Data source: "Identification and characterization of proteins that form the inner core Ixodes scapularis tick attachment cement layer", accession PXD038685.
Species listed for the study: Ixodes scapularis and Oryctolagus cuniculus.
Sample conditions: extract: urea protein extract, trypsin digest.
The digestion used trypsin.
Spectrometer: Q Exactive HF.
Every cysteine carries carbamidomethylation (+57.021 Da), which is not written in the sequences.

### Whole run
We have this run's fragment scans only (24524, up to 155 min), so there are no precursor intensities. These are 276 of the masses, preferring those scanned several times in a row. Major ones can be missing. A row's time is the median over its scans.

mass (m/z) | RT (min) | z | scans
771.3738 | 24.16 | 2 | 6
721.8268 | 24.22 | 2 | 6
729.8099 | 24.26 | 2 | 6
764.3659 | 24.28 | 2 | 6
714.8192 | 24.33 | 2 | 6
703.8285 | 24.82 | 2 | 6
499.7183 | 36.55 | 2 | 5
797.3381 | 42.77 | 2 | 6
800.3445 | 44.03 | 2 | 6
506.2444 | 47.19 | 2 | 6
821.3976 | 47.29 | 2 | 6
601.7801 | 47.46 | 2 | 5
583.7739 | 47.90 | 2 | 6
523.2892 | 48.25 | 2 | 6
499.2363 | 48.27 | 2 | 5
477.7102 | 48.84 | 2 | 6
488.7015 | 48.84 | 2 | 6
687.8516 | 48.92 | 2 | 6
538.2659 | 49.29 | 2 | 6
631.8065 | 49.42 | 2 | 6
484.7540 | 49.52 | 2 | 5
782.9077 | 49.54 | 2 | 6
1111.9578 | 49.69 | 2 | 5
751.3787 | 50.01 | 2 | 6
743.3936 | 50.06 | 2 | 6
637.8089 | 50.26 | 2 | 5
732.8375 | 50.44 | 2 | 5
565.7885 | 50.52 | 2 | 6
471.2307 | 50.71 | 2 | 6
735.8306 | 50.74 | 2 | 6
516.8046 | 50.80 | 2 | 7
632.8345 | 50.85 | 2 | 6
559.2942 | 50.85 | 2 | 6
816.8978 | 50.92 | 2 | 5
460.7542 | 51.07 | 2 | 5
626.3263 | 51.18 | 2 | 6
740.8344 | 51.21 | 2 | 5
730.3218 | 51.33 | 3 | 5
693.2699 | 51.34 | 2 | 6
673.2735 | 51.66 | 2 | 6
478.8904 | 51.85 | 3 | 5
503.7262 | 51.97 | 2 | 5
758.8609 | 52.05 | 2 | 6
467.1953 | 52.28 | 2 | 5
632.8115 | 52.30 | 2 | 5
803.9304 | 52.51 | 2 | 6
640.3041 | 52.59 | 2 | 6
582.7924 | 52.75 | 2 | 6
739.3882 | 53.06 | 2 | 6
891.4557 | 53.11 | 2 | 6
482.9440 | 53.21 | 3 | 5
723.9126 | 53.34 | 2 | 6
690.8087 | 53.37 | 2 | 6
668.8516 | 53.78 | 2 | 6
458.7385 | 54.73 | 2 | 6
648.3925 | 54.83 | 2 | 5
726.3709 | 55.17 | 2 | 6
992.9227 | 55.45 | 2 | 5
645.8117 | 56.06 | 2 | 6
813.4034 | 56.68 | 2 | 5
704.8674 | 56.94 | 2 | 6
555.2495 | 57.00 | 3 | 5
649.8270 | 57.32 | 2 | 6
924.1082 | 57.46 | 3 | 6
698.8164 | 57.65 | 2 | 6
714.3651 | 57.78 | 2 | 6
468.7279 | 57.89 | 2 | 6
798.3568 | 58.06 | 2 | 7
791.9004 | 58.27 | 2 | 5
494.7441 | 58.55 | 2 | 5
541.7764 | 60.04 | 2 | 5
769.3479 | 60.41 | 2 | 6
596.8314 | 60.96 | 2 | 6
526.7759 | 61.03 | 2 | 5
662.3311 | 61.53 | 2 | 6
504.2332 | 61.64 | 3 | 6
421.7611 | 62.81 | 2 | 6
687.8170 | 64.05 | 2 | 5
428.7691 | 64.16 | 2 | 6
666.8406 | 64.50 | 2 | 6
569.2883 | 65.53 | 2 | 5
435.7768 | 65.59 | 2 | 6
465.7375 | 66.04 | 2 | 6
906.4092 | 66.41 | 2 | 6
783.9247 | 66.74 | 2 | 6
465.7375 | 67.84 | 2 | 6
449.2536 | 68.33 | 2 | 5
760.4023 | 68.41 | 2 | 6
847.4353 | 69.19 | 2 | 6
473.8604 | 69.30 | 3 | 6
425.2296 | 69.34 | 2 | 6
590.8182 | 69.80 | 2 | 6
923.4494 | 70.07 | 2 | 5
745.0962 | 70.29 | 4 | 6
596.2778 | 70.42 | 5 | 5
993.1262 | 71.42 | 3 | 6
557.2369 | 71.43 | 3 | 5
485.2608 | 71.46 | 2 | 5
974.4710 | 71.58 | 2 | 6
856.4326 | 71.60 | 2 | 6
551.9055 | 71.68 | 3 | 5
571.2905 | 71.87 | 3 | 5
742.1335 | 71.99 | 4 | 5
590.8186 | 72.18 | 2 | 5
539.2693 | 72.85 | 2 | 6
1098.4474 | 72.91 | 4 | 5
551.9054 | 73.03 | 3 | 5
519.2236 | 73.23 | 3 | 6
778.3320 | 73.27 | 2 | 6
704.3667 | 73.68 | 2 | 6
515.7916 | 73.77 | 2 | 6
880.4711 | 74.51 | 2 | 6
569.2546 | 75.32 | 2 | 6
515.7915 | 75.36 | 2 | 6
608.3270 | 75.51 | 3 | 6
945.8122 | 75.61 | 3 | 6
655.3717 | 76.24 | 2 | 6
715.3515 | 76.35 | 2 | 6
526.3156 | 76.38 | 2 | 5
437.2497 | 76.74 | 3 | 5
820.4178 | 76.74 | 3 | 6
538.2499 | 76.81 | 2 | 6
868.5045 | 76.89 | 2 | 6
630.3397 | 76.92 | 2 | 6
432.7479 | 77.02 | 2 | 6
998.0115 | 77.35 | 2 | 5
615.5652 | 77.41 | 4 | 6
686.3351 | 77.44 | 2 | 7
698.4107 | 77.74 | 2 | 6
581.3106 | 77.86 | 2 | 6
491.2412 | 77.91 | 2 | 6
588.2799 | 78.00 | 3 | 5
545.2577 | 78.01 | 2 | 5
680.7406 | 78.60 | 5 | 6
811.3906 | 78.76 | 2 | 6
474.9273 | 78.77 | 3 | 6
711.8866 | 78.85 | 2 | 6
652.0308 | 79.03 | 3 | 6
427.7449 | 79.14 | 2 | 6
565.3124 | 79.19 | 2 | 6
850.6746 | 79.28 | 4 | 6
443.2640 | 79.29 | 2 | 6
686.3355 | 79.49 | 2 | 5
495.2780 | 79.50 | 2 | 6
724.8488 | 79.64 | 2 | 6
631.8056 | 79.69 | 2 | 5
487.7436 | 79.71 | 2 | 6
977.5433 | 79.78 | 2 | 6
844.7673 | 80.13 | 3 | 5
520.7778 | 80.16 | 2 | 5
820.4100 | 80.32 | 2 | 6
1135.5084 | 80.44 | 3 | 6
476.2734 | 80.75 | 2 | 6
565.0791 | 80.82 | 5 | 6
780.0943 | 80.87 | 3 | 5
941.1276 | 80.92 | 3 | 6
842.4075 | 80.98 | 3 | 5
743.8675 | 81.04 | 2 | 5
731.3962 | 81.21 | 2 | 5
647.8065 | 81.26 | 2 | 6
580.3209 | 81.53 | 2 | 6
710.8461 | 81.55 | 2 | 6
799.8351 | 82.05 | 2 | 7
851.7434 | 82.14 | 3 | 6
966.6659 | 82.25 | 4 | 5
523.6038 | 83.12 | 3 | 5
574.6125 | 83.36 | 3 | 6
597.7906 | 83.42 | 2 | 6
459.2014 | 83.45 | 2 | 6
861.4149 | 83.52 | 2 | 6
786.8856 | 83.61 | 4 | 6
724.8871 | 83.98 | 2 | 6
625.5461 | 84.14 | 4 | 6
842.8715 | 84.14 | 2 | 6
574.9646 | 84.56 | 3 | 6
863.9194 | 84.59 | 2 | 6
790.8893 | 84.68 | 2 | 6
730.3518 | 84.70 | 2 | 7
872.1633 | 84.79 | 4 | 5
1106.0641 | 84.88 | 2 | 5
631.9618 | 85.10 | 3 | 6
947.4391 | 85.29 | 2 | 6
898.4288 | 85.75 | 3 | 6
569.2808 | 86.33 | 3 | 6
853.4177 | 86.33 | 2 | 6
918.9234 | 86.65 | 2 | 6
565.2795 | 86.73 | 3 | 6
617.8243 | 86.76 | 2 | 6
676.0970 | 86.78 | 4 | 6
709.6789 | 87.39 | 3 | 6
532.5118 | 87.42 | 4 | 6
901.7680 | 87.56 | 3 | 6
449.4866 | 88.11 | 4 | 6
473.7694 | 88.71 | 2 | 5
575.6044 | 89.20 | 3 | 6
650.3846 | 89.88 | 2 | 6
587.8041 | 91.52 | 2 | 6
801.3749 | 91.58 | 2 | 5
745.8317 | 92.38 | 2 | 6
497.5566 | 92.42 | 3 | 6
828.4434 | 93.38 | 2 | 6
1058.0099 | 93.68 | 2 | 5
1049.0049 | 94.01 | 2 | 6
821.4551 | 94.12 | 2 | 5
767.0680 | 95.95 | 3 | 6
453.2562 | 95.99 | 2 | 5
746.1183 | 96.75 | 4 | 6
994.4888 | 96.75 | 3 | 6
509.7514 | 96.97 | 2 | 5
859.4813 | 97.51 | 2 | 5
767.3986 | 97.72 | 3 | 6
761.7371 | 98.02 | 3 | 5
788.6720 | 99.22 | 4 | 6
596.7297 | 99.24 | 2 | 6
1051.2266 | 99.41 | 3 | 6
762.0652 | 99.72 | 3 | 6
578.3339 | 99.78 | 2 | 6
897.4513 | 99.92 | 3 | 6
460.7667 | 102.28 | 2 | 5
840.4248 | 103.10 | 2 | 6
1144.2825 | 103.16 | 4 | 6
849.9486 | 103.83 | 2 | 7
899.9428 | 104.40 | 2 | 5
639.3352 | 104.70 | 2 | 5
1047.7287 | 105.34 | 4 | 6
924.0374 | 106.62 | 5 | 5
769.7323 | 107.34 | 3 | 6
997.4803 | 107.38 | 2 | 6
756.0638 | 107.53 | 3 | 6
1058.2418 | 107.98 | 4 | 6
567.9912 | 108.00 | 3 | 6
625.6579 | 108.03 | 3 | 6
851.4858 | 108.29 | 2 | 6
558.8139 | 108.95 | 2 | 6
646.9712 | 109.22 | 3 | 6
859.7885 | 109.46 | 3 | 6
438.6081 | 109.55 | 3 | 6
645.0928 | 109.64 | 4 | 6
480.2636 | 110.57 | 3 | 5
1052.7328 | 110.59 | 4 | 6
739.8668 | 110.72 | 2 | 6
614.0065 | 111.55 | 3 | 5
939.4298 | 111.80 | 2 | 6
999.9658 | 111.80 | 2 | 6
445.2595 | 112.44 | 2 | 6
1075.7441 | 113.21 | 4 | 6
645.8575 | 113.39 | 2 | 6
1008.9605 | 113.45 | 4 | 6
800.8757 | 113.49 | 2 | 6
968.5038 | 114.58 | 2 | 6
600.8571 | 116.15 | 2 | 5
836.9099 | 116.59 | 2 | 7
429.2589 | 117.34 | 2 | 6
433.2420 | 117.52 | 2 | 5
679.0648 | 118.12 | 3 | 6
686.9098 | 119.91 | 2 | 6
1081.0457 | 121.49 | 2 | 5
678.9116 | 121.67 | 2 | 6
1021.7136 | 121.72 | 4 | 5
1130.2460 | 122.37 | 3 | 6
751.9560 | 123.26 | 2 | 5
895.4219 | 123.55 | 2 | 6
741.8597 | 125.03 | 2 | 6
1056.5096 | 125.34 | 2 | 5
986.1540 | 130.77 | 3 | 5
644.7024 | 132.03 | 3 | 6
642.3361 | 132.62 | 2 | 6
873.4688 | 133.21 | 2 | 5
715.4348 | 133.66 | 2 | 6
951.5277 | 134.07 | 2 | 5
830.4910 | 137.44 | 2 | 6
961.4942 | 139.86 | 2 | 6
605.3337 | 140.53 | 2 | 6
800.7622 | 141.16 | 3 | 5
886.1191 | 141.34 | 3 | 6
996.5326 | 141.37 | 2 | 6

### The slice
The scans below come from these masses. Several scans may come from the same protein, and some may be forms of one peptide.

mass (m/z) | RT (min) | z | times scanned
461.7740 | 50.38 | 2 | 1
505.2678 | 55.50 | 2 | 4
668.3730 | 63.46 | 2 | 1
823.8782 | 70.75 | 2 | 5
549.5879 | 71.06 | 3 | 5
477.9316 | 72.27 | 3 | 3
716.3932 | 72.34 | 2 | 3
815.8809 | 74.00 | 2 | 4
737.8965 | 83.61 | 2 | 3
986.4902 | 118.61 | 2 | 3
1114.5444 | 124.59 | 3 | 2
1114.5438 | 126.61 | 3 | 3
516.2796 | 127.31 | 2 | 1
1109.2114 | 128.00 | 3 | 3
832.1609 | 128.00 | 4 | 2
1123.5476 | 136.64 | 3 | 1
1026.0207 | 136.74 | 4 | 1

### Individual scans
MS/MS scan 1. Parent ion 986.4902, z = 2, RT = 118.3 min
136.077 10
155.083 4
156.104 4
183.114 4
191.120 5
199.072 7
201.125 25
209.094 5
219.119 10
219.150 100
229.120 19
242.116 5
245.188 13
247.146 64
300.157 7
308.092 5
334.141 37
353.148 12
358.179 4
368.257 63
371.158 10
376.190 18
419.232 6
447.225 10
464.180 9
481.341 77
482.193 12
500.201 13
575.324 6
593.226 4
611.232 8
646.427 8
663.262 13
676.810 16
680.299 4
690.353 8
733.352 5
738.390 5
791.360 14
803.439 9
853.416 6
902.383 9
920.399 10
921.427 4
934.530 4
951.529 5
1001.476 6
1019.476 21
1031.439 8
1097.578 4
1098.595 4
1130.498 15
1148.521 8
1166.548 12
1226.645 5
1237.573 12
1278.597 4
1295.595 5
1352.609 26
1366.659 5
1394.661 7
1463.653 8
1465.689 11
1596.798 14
Fragment annotation:
a2+: 219.150
b2+: 247.146
int. FAD: 334.141
b3+: 376.190
y14+: 1596.798
int. PGSEE: 500.201
y2+: 245.188
b10+: 1166.548
int. EVFA: 447.225
imm. Y: 136.077
int. EPGS: 371.158
b10-H2O+: 1148.521
int. ADL: 300.157
b12+: 1394.661
y10+: 1226.645
int. PGS: 242.116
a12+: 1366.659
b11+: 1295.595
y8+: 934.530
b3-H2O+: 358.179
Peptide: FVEPGSEEYKEVFADLL
Match confidence: 0.98
From: Putative vitellogenin-1 (A0A4D5RGV6)

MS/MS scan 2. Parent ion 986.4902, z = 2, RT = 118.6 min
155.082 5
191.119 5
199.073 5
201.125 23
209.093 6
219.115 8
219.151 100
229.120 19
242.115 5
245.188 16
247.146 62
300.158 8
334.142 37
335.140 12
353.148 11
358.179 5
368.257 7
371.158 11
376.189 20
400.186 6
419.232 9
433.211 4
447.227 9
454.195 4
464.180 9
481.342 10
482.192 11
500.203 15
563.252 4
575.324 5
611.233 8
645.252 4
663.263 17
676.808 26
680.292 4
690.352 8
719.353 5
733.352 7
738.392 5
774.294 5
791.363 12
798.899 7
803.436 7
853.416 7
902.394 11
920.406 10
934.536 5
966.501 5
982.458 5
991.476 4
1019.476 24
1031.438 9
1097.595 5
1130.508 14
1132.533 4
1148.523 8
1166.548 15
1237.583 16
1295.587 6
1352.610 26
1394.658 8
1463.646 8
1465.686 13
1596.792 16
The same precursor as scan 1 and at about the same time. Recurring here: that scan's b2+, b3+, b10+, b11+, b12+, y2+, y8+ and y14+.
Fragment annotation:
a2+: 219.151
b2+: 247.146
int. FAD: 334.142
b3+: 376.189
int. PGSEEY: 663.263
y14+: 1596.792
y2+: 245.188
b10+: 1166.548
int. PGSEE: 500.203
int. EPGS: 371.158
int. EVFA: 447.227
b12+: 1394.658
int. ADL: 300.158
y14++: 798.899
b11+: 1295.587
y8+: 934.536
y9+: 1097.595
int. PGS: 242.115
b3-H2O+: 358.179
int. VFAD: 433.211
Peptide: FVEPGSEEYKEVFADLL
Match confidence: 0.95
From: Putative vitellogenin-1 (A0A4D5RGV6)

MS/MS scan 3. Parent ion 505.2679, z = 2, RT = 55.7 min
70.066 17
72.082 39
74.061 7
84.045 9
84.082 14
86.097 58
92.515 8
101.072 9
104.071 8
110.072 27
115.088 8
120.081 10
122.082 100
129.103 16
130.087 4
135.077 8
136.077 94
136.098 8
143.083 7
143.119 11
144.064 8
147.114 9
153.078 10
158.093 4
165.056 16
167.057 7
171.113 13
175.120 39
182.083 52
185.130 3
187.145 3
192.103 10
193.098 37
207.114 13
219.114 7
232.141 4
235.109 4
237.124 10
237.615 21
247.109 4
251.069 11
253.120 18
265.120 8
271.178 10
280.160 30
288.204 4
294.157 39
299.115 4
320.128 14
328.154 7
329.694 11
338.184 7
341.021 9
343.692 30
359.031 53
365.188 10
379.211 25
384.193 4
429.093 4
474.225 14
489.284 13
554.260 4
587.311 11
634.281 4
Fragment annotation:
imm. Y: 136.077
imm. L/I: 86.097
y1+: 182.083
b5++: 294.157
imm. V: 72.082
b6++: 343.692
imm. H: 110.072
b7++: 379.211
b4++: 237.615
y2+: 253.120
b4+: 474.225
int. VA: 171.113
int. VA-CO: 143.119
b5+: 587.311
imm. Q: 101.072
imm. Q-NH3: 84.045
int. AA-CO: 115.088
b3-H2O+: 328.154
int. AA: 143.083
y2-H2O+: 235.109
Peptide: HAHQLVAAY
Match confidence: 0.95
From: Putative vitellogenin-1 (A0A4D5RGV6)

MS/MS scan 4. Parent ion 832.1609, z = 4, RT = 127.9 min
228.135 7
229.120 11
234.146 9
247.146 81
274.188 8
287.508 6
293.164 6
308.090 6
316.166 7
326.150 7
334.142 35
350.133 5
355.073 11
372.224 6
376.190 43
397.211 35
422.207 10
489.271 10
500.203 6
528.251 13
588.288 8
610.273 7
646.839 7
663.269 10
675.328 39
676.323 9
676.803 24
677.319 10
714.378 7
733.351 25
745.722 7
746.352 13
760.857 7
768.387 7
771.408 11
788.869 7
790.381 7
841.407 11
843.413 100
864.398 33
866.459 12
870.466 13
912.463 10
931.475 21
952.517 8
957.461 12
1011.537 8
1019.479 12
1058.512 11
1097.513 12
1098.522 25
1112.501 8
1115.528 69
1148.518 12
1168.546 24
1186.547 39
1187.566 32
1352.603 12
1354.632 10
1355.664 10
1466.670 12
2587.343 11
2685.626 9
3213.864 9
Fragment annotation:
y7+: 843.413
b2+: 247.146
y10+: 1115.528
b3+: 376.190
y5+: 675.328
int. FAD: 334.142
y3+: 397.211
b15++: 864.398
y11-H2O+: 1168.546
y6+: 746.352
y4+: 528.251
y10-H2O+: 1097.513
y8+: 957.461
int. VE: 229.120
y9+: 1058.512
y7++: 422.207
int. PGSEEY: 663.269
y2+: 234.146
int. PAF: 316.166
int. PAFMY: 610.273
int. VAG: 228.135
int. PGSEE: 500.203
Peptide: FVEPGSEEYKEVFADLLSVAGTNPAFMYSK
Match confidence: 0.90
From: Putative vitellogenin-1 (A0A4D5RGV6)

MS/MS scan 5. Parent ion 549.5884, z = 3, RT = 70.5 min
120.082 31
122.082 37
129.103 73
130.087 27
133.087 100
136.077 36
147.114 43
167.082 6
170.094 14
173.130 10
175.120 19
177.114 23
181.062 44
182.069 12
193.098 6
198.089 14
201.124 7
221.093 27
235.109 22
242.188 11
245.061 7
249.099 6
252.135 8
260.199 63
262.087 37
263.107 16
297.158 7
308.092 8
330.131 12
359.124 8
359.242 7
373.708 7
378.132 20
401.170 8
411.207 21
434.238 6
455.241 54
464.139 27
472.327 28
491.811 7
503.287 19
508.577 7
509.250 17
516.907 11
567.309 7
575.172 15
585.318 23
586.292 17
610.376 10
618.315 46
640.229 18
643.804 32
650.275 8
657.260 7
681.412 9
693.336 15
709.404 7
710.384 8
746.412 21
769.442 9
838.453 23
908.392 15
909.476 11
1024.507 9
Fragment annotation:
y1-H2O+: 129.103
y2+: 260.199
y7++: 455.241
y5+: 618.315
y1+: 147.114
b2+: 262.087
imm. Y: 136.077
y10++: 643.804
imm. F: 120.082
y1-NH3+: 130.087
y6+: 746.412
int. DFD: 378.132
y4+: 503.287
y9++: 586.292
y11++: 693.336
b2-CH4SO+: 198.089
y7+: 909.476
y2-H2O+: 242.188
y8+: 1024.507
int. DNE: 359.124
b3-CH4SO+: 297.158
b2-NH3+: 245.061
y6++: 373.708
Peptide: NM(ox)VDFDYKDNEIK
Match confidence: 0.99
From: Putative vitellogenin-1 (A0A4D5RGV6)

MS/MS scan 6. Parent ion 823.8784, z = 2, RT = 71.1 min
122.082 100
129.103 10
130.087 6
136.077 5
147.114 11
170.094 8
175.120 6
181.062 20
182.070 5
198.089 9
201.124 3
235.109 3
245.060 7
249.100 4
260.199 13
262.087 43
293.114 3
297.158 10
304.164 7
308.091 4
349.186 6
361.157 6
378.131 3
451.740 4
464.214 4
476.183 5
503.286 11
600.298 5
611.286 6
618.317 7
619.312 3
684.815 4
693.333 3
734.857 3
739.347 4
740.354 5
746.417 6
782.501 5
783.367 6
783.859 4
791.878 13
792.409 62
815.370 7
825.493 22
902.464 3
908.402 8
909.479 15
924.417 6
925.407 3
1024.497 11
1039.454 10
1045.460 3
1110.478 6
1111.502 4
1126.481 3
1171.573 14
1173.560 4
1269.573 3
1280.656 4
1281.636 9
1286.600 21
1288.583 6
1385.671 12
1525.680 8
Same neutral mass as scan 5, at another charge. Shared peaks include that scan's y1+, y2+, y4+, y5+, y6+, y7+, y8+ and y11++.
Fragment annotation:
b2+: 262.087
y10+: 1286.600
y7+: 909.479
y9+: 1171.573
y2+: 260.199
prec-CH4SO++: 791.878
y11+: 1385.671
y1+: 147.114
y8+: 1024.497
y4+: 503.286
b3-CH4SO+: 297.158
y1-H2O+: 129.103
b2-CH4SO+: 198.089
prec-NH3++: 815.370
y5+: 618.317
b2-NH3+: 245.060
y6+: 746.417
y1-NH3+: 130.087
b3+: 361.157
y5-H2O+: 600.298
imm. Y: 136.077
b4+: 476.183
y11++: 693.333
y10-NH3+: 1269.573
int. DFD: 378.131
Peptide: NM(ox)VDFDYKDNEIK
Match confidence: 0.99
From: Putative vitellogenin-1 (A0A4D5RGV6)

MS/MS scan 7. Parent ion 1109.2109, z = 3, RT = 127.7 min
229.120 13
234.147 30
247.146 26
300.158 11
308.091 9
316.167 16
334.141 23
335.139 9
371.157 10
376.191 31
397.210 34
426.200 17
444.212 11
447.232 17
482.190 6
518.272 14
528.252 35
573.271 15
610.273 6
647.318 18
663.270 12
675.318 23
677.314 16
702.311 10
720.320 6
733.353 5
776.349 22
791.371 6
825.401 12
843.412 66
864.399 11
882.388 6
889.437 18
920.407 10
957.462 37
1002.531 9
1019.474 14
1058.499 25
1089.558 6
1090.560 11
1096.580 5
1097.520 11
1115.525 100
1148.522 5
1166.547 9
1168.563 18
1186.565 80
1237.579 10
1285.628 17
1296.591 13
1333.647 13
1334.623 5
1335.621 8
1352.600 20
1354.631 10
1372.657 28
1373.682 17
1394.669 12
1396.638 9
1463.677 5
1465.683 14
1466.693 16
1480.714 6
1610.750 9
The same neutral mass as scan 4, in a different charge state and at about the same time. Shared peaks include scan 4's y2+, y3+, y4+, y5+, y7+, y8+, y9+ and y10+.
Fragment annotation:
y10+: 1115.525
y11+: 1186.565
y7+: 843.412
y8+: 957.462
y4+: 528.252
y3+: 397.210
b3+: 376.191
y2+: 234.147
y13+: 1372.657
b2+: 247.146
y9+: 1058.499
y5+: 675.318
int. FAD: 334.141
y11-H2O+: 1168.563
y12+: 1285.628
int. PAF: 316.167
int. VE: 229.120
y7-H2O+: 825.401
b12+: 1394.669
int. PGSEEY: 663.270
y10-H2O+: 1097.520
b15++: 864.399
int. ADL: 300.158
int. EPGS: 371.157
b10+: 1166.547
int. PAFMY: 610.273
b10-H2O+: 1148.522
Peptide: FVEPGSEEYKEVFADLLSVAGTNPAFMYSK
Match confidence: 0.98
From: Putative vitellogenin-1 (A0A4D5RGV6)

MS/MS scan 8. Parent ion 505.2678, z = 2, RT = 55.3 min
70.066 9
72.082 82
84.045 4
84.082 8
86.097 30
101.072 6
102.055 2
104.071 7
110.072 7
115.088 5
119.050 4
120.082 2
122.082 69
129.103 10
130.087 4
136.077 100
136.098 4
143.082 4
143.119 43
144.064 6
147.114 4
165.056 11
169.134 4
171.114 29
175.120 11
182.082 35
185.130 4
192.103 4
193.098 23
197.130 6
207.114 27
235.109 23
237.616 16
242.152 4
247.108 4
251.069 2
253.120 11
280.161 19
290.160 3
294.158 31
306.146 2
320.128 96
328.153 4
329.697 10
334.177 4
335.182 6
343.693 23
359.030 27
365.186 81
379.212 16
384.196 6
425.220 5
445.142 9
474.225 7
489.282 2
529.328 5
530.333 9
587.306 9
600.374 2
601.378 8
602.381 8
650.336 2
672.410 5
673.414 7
The same precursor as scan 3 and at about the same time. The peaks in common include that scan's b4+, b4++, b5+, b5++, b6++, b7++, y1+ and y2+.
Fragment annotation:
imm. Y: 136.077
imm. V: 72.082
y1+: 182.082
b5++: 294.158
imm. L/I: 86.097
y2-H2O+: 235.109
b6++: 343.693
b7++: 379.212
b4++: 237.616
y2+: 253.120
b5+: 587.306
b4+: 474.225
imm. H: 110.072
imm. Q: 101.072
b6-NH3++: 335.182
imm. Q-NH3: 84.045
int. VAA: 242.152
b3-H2O+: 328.153
y3-H2O+: 306.146
Peptide: HAHQLVAAY
Match confidence: 0.98
From: Putative vitellogenin-1 (A0A4D5RGV6)

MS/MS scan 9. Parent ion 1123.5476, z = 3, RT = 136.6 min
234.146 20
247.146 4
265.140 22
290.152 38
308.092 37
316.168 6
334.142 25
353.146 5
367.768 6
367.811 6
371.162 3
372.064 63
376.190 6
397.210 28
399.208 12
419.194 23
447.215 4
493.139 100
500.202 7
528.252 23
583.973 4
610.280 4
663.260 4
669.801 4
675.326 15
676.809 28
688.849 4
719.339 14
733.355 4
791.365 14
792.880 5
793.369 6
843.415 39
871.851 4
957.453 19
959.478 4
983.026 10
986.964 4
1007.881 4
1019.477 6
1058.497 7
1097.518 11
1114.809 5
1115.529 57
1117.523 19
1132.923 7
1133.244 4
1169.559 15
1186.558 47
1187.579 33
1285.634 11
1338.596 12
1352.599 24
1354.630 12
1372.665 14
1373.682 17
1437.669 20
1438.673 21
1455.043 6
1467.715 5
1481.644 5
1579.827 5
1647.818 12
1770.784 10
Against scan 4, this peptide measures about 43.01 Da heavier. The peaks in common include that scan's y2+, y3+, y4+, y5+, y7+, y8+, y9+ and y10+. Moved by the same mass: scan 4's b2+ to 290.152, b3+ to 419.194.
Fragment annotation:
y10+: 1115.529
y11+: 1186.558
y7+: 843.415
b2+: 290.152
y3+: 397.210
int. FAD: 334.142
b3+: 419.194
y4+: 528.252
b12+ 13C: 1438.673
b12+: 1437.669
y2+: 234.146
prec-H2O+++: 1117.523
y8+: 957.453
y11-NH3+: 1169.559
y5+: 675.326
b12++: 719.339
y13+: 1372.665
b11+: 1338.596
y13-H2O+: 1354.630
y10-H2O+: 1097.518
y12+: 1285.634
b15+: 1770.784
int. PGSEE: 500.202
y9+: 1058.497
int. EVF: 376.190
int. PAF: 316.168
y14-H2O+: 1467.715
b13++: 792.880
int. VF: 247.146
b11++: 669.801
int. EPGS: 371.162
Peptide: (carb)-FVEPGSEEYKEVFADLLSVAGTNPAFMYSK
Match confidence: 0.75
From: Putative vitellogenin-1 (A0A4D5RGV6), if the peptide is right

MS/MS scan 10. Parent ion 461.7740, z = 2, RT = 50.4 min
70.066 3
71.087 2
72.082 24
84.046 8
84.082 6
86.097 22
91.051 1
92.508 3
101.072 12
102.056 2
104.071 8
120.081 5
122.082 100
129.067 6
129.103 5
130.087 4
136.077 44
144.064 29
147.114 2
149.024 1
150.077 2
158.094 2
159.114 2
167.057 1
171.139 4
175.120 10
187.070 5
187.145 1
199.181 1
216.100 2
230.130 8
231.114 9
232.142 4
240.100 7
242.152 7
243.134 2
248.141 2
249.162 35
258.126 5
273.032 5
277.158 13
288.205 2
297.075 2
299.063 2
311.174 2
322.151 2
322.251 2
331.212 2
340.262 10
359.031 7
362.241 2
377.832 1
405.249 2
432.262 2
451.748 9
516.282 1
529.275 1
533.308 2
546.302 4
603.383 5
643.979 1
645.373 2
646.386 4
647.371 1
Fragment annotation:
imm. Y: 136.077
a2+: 249.162
imm. L/I: 86.097
b2+: 277.158
imm. Q: 101.072
imm. Q-NH3: 84.046
imm. K-NH3: 84.082
y1-H2O+: 129.103
y1-NH3+: 130.087
y4+: 533.308
y1+: 147.114
y3+: 405.249
y4-NH3+: 516.282
Peptide: YLIQSK(carb)K
Match confidence: 0.60
From: Putative vitellogenin-1 (A0A4D5RGV6), if the peptide is right

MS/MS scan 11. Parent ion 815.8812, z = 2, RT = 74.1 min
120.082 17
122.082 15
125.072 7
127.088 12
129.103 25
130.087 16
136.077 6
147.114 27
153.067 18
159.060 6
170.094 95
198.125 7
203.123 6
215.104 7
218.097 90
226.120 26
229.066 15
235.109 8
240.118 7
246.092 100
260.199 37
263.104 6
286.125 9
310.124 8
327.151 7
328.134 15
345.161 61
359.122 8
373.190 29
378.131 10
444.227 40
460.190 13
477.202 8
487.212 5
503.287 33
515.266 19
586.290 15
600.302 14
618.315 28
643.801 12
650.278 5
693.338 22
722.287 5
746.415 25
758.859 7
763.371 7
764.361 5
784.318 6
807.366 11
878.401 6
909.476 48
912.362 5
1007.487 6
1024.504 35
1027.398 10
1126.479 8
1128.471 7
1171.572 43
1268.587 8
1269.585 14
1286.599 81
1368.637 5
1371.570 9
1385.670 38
Compared with scan 6, the neutral mass is about 15.99 Da lighter. Shared peaks include scan 6's y5+, y6+, y7+, y8+, y9+, y10+, y11+ and y11++. Shifted by that mass: that scan's b2+ to 246.092, b3+ to 345.161, b4+ to 460.190.
Fragment annotation:
b2+: 246.092
a2+: 218.097
y10+: 1286.599
b3+: 345.161
y7+: 909.476
y9+: 1171.572
y11+: 1385.670
y2+: 260.199
y8+: 1024.504
y4+: 503.287
y5+: 618.315
y1+: 147.114
y1-H2O+: 129.103
y6+: 746.415
y11++: 693.338
imm. F: 120.082
y1-NH3+: 130.087
b2-NH3+: 229.066
y9++: 586.290
b3-NH3+: 328.134
y10-NH3+: 1269.585
y5-H2O+: 600.302
b4+: 460.190
y10++: 643.801
prec-NH3++: 807.366
int. DFD: 378.131
b11+: 1371.570
y10-H2O+: 1268.587
int. VDFD: 477.202
int. DF-CO: 235.109
int. DNE: 359.122
int. VD: 215.104
b9+: 1128.471
b3-H2O+: 327.151
y12++: 758.859
int. DF: 263.104
imm. Y: 136.077
b6+: 722.287
y11-NH3+: 1368.637
Peptide: NMVDFDYKDNEIK
Match confidence: 0.99
From: Putative vitellogenin-1 (A0A4D5RGV6)

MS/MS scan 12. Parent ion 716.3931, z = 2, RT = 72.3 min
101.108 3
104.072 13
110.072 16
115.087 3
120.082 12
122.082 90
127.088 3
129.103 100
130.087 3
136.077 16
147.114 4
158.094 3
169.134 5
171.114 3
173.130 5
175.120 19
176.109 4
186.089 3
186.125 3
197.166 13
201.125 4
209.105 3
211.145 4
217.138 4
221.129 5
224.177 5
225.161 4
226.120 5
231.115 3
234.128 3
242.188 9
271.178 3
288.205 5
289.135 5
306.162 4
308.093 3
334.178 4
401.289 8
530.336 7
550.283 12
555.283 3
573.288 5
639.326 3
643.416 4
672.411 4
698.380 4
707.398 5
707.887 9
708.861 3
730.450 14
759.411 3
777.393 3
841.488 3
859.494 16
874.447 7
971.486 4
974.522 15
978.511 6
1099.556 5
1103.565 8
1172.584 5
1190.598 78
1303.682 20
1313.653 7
Fragment annotation:
y10+: 1190.598
y11+: 1303.682
y1+: 175.120
y7+: 859.494
y8+: 974.522
y6+: 730.450
b2+: 242.188
y9+: 1103.565
y3+: 401.289
y4+: 530.336
y10-H2O+: 1172.584
b5+: 573.288
y2+: 288.205
b2-H2O+: 224.177
y5+: 643.416
b2-NH3+: 225.161
y2-NH3+: 271.178
a1+: 101.108
y1-NH3+: 158.094
b5-H2O+: 555.283
y7-H2O+: 841.488
Peptide: KISEDESIEILR
Match confidence: 0.99
From: Putative vitellogenin-1 (A0A4D5RGV6)

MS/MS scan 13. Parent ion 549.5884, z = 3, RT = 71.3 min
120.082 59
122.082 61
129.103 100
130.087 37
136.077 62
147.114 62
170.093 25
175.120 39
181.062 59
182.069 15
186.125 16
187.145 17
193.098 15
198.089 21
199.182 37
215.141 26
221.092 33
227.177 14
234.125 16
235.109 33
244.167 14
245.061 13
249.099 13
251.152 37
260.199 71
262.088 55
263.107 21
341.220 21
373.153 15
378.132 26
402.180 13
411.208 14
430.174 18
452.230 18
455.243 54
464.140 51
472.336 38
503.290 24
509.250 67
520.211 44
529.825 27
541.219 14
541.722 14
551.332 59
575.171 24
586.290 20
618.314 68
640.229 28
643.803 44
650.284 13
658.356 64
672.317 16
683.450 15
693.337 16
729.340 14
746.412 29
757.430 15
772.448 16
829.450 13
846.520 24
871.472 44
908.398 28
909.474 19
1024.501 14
Same precursor as scan 5. Recurring here: that scan's y5+, y6+, y7+, y7++, y8+, y9++, y10++ and y11++.
Fragment annotation:
y1-H2O+: 129.103
y2+: 260.199
y5+: 618.314
imm. Y: 136.077
y1+: 147.114
imm. F: 120.082
b2+: 262.088
y7++: 455.243
y10++: 643.803
y1-NH3+: 130.087
y6+: 746.412
int. DFD: 378.132
y4+: 503.290
b2-CH4SO+: 198.089
y9++: 586.290
y7+: 909.474
y11++: 693.337
y8+: 1024.501
b2-NH3+: 245.061
Peptide: NM(ox)VDFDYKDNEIK
Match confidence: 0.99
From: Putative vitellogenin-1 (A0A4D5RGV6)

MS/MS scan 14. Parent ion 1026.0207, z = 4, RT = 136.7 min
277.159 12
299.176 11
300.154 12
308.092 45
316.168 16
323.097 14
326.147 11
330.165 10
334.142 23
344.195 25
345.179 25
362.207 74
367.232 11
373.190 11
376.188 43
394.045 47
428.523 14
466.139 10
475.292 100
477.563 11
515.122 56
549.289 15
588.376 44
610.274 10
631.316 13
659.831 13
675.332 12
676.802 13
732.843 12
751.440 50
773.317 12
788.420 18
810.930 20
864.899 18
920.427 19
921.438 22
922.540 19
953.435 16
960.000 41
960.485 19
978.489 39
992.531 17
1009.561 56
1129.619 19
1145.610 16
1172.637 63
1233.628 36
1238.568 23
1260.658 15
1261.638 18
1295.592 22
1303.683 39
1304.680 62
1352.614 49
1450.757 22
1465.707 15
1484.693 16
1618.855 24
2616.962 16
Fragment annotation:
y4+: 475.292
y3+: 362.207
y9+: 1172.637
y10+ 13C: 1304.680
y8+: 1009.561
y6+: 751.440
y5+: 588.376
b3+: 376.188
y10+: 1303.683
y3-NH3+: 345.179
y3-H2O+: 344.195
y13+: 1618.855
int. FAD: 334.142
y11+: 1450.757
b11+: 1295.592
y7+: 922.540
int. PAF: 316.168
int. YL: 277.159
int. PAFMY: 610.274
Peptide: FVEPGSEEYKEVFADLLSVAGTNPAFMYSK(carb)YLIQSK
Match confidence: 0.40
From: Putative vitellogenin-1 (A0A4D5RGV6), if the peptide is right

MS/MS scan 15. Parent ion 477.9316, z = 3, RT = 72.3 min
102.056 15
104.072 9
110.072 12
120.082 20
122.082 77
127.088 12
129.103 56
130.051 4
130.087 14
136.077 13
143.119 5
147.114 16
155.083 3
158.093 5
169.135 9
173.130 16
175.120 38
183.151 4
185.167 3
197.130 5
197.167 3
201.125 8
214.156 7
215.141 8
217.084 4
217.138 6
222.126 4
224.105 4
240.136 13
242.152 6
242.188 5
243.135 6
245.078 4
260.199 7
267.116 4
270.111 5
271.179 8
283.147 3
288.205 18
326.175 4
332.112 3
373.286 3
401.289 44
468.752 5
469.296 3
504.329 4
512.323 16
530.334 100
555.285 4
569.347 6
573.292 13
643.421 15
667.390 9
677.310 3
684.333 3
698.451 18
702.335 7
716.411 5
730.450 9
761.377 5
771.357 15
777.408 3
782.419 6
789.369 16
The same neutral mass as scan 12, at another charge and at about the same time. Shared peaks include scan 12's b2+, b5+, y1+, y2+, y3+, y4+, y5+ and y6+.
Fragment annotation:
y4+: 530.334
y3+: 401.289
y1+: 175.120
y2+: 288.205
b7+: 789.369
int. IS-CO: 173.130
y4-H2O+: 512.323
imm. E: 102.056
y5+: 643.421
b7-H2O+: 771.357
b5+: 573.292
y6+: 730.450
int. IE-CO: 215.141
y2-NH3+: 271.179
int. IS: 201.125
b6+: 702.335
int. IE: 243.135
a7+: 761.377
b2+: 242.188
y1-NH3+: 158.093
int. SE: 217.084
b5-H2O+: 555.285
int. ED: 245.078
int. SED: 332.112
Peptide: KISEDESIEILR
Match confidence: 0.99
From: Putative vitellogenin-1 (A0A4D5RGV6)

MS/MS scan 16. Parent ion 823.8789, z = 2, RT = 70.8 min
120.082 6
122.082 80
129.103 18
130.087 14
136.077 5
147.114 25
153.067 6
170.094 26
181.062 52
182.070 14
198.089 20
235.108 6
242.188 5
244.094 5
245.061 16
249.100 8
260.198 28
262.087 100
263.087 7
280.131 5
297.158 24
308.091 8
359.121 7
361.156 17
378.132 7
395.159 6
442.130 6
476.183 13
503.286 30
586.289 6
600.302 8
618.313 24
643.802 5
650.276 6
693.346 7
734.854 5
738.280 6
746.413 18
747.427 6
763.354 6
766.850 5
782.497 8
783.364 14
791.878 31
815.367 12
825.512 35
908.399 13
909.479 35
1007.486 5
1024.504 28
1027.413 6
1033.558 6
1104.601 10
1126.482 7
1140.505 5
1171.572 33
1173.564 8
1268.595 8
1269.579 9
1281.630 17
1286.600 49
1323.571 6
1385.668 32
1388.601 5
The same neutral mass as scan 5, at another charge and at about the same time. Recurring here: scan 5's y2+, y4+, y5+, y6+, y7+, y8+, y9++ and y10++.
Fragment annotation:
b2+: 262.087
y10+: 1286.600
y7+: 909.479
y9+: 1171.572
y11+: 1385.668
prec-CH4SO++: 791.878
y4+: 503.286
y2+: 260.198
y8+: 1024.504
y1+: 147.114
y5+: 618.313
b3-CH4SO+: 297.158
b2-CH4SO+: 198.089
y1-H2O+: 129.103
y6+: 746.413
b3+: 361.156
b2-NH3+: 245.061
y1-NH3+: 130.087
b4+: 476.183
prec-NH3++: 815.367
y10-NH3+: 1269.579
y5-H2O+: 600.302
y10-H2O+: 1268.595
int. DFD: 378.132
int. DNE: 359.121
y9++: 586.289
imm. F: 120.082
b6+: 738.280
y12-CH4SO++: 734.854
imm. Y: 136.077
int. NE: 244.094
y2-H2O+: 242.188
y12++: 766.850
y10++: 643.802
Peptide: NM(ox)VDFDYKDNEIK
Match confidence: 0.99
From: Putative vitellogenin-1 (A0A4D5RGV6)

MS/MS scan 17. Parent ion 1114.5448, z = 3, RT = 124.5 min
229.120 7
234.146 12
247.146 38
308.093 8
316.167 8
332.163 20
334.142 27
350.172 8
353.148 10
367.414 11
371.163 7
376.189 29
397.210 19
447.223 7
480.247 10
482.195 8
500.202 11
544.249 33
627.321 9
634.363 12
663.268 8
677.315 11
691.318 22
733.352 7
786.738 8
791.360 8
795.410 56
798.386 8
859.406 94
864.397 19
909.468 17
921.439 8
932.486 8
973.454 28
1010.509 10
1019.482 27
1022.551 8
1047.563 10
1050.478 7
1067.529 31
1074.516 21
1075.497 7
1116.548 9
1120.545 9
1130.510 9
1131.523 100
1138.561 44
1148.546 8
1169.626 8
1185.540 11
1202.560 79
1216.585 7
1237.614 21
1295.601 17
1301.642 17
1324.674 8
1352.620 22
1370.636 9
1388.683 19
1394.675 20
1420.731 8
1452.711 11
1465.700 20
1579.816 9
Relative to scan 4, the neutral mass is about 16.00 Da heavier. The peaks in common include that scan's b2+, b3+, b15++, y2+ and y3+. Moved by the same mass: that scan's y4+ to 544.249, y5+ to 691.318, y7+ to 859.406, y8+ to 973.454, y10+ to 1131.523.
Fragment annotation:
y10+: 1131.523
y7+: 859.406
y11+: 1202.560
y7-CH4SO+: 795.410
y11-CH4SO+: 1138.561
b2+: 247.146
y4+: 544.249
y10-CH4SO+: 1067.529
b3+: 376.189
y8+: 973.454
int. FAD: 334.142
y5+: 691.318
b12+: 1394.675
b15++: 864.397
y3+: 397.210
y12+: 1301.642
b11+: 1295.601
y2+: 234.146
y11-NH3+: 1185.540
int. PGSEE: 500.202
y4-CH4SO+: 480.247
y9-CH4SO+: 1010.509
y13-H2O+: 1370.636
y5-CH4SO+: 627.321
int. PAF: 316.167
b10-H2O+: 1148.546
int. PGSEEY: 663.268
int. VE: 229.120
Peptide: FVEPGSEEYKEVFADLLSVAGTNPAFM(ox)YSK
Match confidence: 0.85
From: Putative vitellogenin-1 (A0A4D5RGV6)

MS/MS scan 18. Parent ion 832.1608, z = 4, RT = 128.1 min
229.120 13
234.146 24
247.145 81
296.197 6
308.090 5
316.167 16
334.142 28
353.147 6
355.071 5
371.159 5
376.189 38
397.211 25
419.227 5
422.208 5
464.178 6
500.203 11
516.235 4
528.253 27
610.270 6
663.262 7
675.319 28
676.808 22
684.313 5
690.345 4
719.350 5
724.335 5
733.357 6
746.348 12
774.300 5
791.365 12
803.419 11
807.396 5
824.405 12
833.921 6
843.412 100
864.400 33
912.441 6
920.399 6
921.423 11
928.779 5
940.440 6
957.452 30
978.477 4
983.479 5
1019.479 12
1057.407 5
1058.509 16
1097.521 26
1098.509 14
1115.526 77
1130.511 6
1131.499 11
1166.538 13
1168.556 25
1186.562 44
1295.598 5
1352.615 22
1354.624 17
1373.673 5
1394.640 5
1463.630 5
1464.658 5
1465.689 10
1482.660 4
Same precursor as scan 4 and at about the same time. Shared peaks include that scan's y3+, y4+, y5+, y7+, y7++, y8+, y9+ and y10+.
Fragment annotation:
y7+: 843.412
b2+: 247.145
y10+: 1115.526
y11+: 1186.562
b3+: 376.189
b15++: 864.400
y8+: 957.452
int. FAD: 334.142
y5+: 675.319
y4+: 528.253
y10-H2O+: 1097.521
y11-H2O+: 1168.556
y3+: 397.211
y2+: 234.146
y9+: 1058.509
int. PAF: 316.167
y10-NH3+: 1098.509
int. VE: 229.120
b10+: 1166.538
b7+: 746.348
int. PGSEE: 500.203
int. PGSEEY: 663.262
int. PAFMY: 610.270
b16-NH3++: 912.441
y8-NH3+: 940.440
y7++: 422.208
b12+: 1394.640
b11+: 1295.598
int. EPGS: 371.159
Peptide: FVEPGSEEYKEVFADLLSVAGTNPAFMYSK
Match confidence: 0.99
From: Putative vitellogenin-1 (A0A4D5RGV6)

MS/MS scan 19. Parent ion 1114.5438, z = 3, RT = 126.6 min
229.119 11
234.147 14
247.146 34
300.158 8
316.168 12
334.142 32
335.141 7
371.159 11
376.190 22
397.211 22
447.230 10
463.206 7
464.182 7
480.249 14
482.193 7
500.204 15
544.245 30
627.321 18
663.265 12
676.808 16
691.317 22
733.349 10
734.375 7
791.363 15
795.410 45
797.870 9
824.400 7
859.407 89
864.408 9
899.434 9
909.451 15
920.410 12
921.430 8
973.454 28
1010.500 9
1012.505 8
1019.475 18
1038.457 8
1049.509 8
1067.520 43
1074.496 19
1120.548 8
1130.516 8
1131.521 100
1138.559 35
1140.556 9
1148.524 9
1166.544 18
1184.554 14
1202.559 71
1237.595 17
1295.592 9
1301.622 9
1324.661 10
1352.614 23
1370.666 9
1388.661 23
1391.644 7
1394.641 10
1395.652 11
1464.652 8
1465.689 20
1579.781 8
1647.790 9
Same precursor as scan 17, but 2 min later. Shared peaks include scan 17's y3+, y4+, y5+, y7+, y8+, y10+, y11+ and y12+.
Fragment annotation:
y10+: 1131.521
y7+: 859.407
y11+: 1202.559
y7-CH4SO+: 795.410
y10-CH4SO+: 1067.520
y11-CH4SO+: 1138.559
b2+: 247.146
int. FAD: 334.142
y4+: 544.245
y8+: 973.454
y13+: 1388.661
b3+: 376.190
y3+: 397.211
y5+: 691.317
y9+: 1074.496
y5-CH4SO+: 627.321
b10+: 1166.544
y8-CH4SO+: 909.451
int. PGSEE: 500.204
y11-H2O+: 1184.554
y4-CH4SO+: 480.249
y2+: 234.147
int. PGSEEY: 663.265
int. PAF: 316.168
int. VE: 229.119
b12+ 13C: 1395.652
int. EPGS: 371.159
b12+: 1394.641
y13-CH4SO+: 1324.661
int. EVFA: 447.230
y9-CH4SO+: 1010.500
b10-H2O+: 1148.524
y12+: 1301.622
y13-H2O+: 1370.666
b15++: 864.408
b14-H2O++: 797.870
b11+: 1295.592
int. ADL: 300.158
b9+: 1038.457
int. PAFM(ox): 463.206
Peptide: FVEPGSEEYKEVFADLLSVAGTNPAFM(ox)YSK
Match confidence: 0.95
From: Putative vitellogenin-1 (A0A4D5RGV6)

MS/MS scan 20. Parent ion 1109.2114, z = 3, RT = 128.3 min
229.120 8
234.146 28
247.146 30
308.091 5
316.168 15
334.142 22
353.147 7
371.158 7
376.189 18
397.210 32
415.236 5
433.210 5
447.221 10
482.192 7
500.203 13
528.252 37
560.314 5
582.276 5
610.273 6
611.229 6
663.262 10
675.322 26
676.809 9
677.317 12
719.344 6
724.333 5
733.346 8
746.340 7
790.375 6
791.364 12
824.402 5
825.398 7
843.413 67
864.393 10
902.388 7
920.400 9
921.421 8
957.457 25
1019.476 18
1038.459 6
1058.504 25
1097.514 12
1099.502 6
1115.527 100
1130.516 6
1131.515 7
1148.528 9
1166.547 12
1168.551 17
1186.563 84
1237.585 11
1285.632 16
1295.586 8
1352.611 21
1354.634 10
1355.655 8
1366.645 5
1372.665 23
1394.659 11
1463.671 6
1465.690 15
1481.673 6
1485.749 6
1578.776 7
Same precursor as scan 7. The peaks in common include scan 7's y5+, y7+, y8+, y9+, y10+, y11+, y12+ and y13+.
Fragment annotation:
y10+: 1115.527
y11+: 1186.563
y7+: 843.413
y4+: 528.252
y3+: 397.210
b2+: 247.146
y2+: 234.146
y5+: 675.322
y8+: 957.457
y9+: 1058.504
y13+: 1372.665
int. FAD: 334.142
b3+: 376.189
y11-H2O+: 1168.551
y12+: 1285.632
int. PAF: 316.168
int. PGSEE: 500.203
b10+: 1166.547
y10-H2O+: 1097.514
b12+: 1394.659
b15++: 864.393
int. PGSEEY: 663.262
b10-H2O+: 1148.528
int. VE: 229.120
b11+: 1295.586
int. EPGS: 371.158
y7-H2O+: 825.398
b7+: 746.340
int. PAFMY: 610.273
y14+: 1485.749
int. VFAD: 433.210
Peptide: FVEPGSEEYKEVFADLLSVAGTNPAFMYSK
Match confidence: 0.98
From: Putative vitellogenin-1 (A0A4D5RGV6)

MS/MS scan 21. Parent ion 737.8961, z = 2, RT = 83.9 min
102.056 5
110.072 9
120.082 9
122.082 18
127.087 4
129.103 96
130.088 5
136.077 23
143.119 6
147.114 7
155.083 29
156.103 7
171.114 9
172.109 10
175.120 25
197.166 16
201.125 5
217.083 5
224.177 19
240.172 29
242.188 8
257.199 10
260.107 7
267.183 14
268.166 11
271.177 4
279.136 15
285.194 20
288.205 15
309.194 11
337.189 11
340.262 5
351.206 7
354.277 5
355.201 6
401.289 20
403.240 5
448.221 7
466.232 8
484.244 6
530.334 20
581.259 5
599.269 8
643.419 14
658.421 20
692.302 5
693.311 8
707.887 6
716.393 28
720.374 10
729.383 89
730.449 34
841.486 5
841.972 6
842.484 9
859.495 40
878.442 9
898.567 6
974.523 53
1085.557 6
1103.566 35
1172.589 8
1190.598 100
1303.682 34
Relative to scan 15, this peptide measures about 43.00 Da heavier. The peaks in common include that scan's y1+, y2+, y3+, y4+, y5+ and y6+. Shifted by that mass: scan 15's b2+ to 285.194.
Fragment annotation:
y10+: 1190.598
prec-NH3++: 729.383
y8+: 974.523
y7+: 859.495
y9+: 1103.566
y6+: 730.449
y11+: 1303.682
y1+: 175.120
b2+: 285.194
y4+: 530.334
y3+: 401.289
y2+: 288.205
b2-H2O+: 267.183
y5+: 643.419
b2-NH3+: 268.166
b1+: 172.109
a2+: 257.199
y10-H2O+: 1172.589
b5-NH3+: 599.269
b4-NH3+: 484.244
y9-H2O+: 1085.557
b3-NH3+: 355.201
y7-H2O+: 841.486
int. IS: 201.125
int. SE: 217.083
imm. E: 102.056
y2-NH3+: 271.177
Peptide: (carb)-KISEDESIEILR
Match confidence: 0.85
From: Putative vitellogenin-1 (A0A4D5RGV6)

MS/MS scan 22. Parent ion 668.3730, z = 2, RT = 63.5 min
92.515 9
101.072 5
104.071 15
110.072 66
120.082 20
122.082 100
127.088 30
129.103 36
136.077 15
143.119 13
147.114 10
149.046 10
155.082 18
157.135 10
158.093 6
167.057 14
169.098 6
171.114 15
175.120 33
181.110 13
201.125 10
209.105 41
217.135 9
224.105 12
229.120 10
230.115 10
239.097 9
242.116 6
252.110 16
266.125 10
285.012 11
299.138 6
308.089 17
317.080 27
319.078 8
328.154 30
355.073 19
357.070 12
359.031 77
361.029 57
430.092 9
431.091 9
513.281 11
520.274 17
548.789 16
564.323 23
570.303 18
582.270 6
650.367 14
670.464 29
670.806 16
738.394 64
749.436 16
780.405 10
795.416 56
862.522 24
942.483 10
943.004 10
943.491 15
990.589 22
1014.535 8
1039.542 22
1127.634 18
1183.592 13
Fragment annotation:
imm. H: 110.072
b2+: 209.105
y1+: 175.120
b3-H2O+: 328.154
y8+: 862.522
y10++: 564.323
y9+: 990.589
y10+: 1127.634
y7+: 749.436
imm. Y: 136.077
y6+: 650.367
a2+: 181.110
y1-NH3+: 158.093
imm. Q: 101.072
Peptide: HAHQLVAAYGLR
Match confidence: 0.99
From: Putative vitellogenin-1 (A0A4D5RGV6)

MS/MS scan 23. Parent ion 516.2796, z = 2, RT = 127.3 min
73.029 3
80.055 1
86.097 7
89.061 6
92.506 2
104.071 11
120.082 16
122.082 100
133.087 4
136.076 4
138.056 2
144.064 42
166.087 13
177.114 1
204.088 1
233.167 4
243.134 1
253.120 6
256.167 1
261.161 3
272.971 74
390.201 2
Fragment annotation:
imm. F: 120.082
y1+: 166.087
imm. L/I: 86.097
y2+: 253.120
a2+: 233.167
imm. Y: 136.076
b2+: 261.161
b3+: 390.201
Peptide: FLEIIYSF
Match confidence: 0.55
From: Putative vitellogenin-1 (A0A4D5RGV6), if the peptide is right

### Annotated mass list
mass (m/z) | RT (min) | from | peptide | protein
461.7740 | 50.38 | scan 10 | YLIQSK(carb)K (uncertain) | Putative vitellogenin-1 (A0A4D5RGV6), if the peptide is right
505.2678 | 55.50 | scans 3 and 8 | HAHQLVAAY | Putative vitellogenin-1 (A0A4D5RGV6)
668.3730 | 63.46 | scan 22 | HAHQLVAAYGLR | Putative vitellogenin-1 (A0A4D5RGV6)
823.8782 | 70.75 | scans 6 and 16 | NM(ox)VDFDYKDNEIK | Putative vitellogenin-1 (A0A4D5RGV6)
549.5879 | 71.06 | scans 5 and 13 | NM(ox)VDFDYKDNEIK | Putative vitellogenin-1 (A0A4D5RGV6)
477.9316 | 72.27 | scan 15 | KISEDESIEILR | Putative vitellogenin-1 (A0A4D5RGV6)
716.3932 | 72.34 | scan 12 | KISEDESIEILR | Putative vitellogenin-1 (A0A4D5RGV6)
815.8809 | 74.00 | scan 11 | NMVDFDYKDNEIK | Putative vitellogenin-1 (A0A4D5RGV6)
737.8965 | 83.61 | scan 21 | (carb)-KISEDESIEILR | Putative vitellogenin-1 (A0A4D5RGV6)
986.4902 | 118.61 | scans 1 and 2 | FVEPGSEEYKEVFADLL | Putative vitellogenin-1 (A0A4D5RGV6)
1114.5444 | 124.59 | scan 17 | FVEPGSEEYKEVFADLLSVAGTNPAFM(ox)YSK | Putative vitellogenin-1 (A0A4D5RGV6)
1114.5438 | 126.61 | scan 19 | FVEPGSEEYKEVFADLLSVAGTNPAFM(ox)YSK | Putative vitellogenin-1 (A0A4D5RGV6)
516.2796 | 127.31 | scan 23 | FLEIIYSF (uncertain) | Putative vitellogenin-1 (A0A4D5RGV6), if the peptide is right
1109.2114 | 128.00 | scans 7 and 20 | FVEPGSEEYKEVFADLLSVAGTNPAFMYSK | Putative vitellogenin-1 (A0A4D5RGV6)
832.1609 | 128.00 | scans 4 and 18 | FVEPGSEEYKEVFADLLSVAGTNPAFMYSK | Putative vitellogenin-1 (A0A4D5RGV6)
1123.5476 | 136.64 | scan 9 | (carb)-FVEPGSEEYKEVFADLLSVAGTNPAFMYSK (uncertain) | Putative vitellogenin-1 (A0A4D5RGV6), if the peptide is right
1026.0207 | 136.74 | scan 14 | FVEPGSEEYKEVFADLLSVAGTNPAFMYSK(carb)YLIQSK (only a guess) | Putative vitellogenin-1 (A0A4D5RGV6), if the peptide is right

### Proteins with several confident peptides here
- Scans 1, 2, 3, 4, 5, 6, 7, 8, 11, 12, 13, 15, 16, 17, 18, 19, 20, 21 and 22: 6 peptides of Putative vitellogenin-1 (A0A4D5RGV6). These scans cover residues 333-344, 356-368, 402-431 and 438-449 of its 1693 residues. Scans 9, 10, 14 and 23 may belong here too.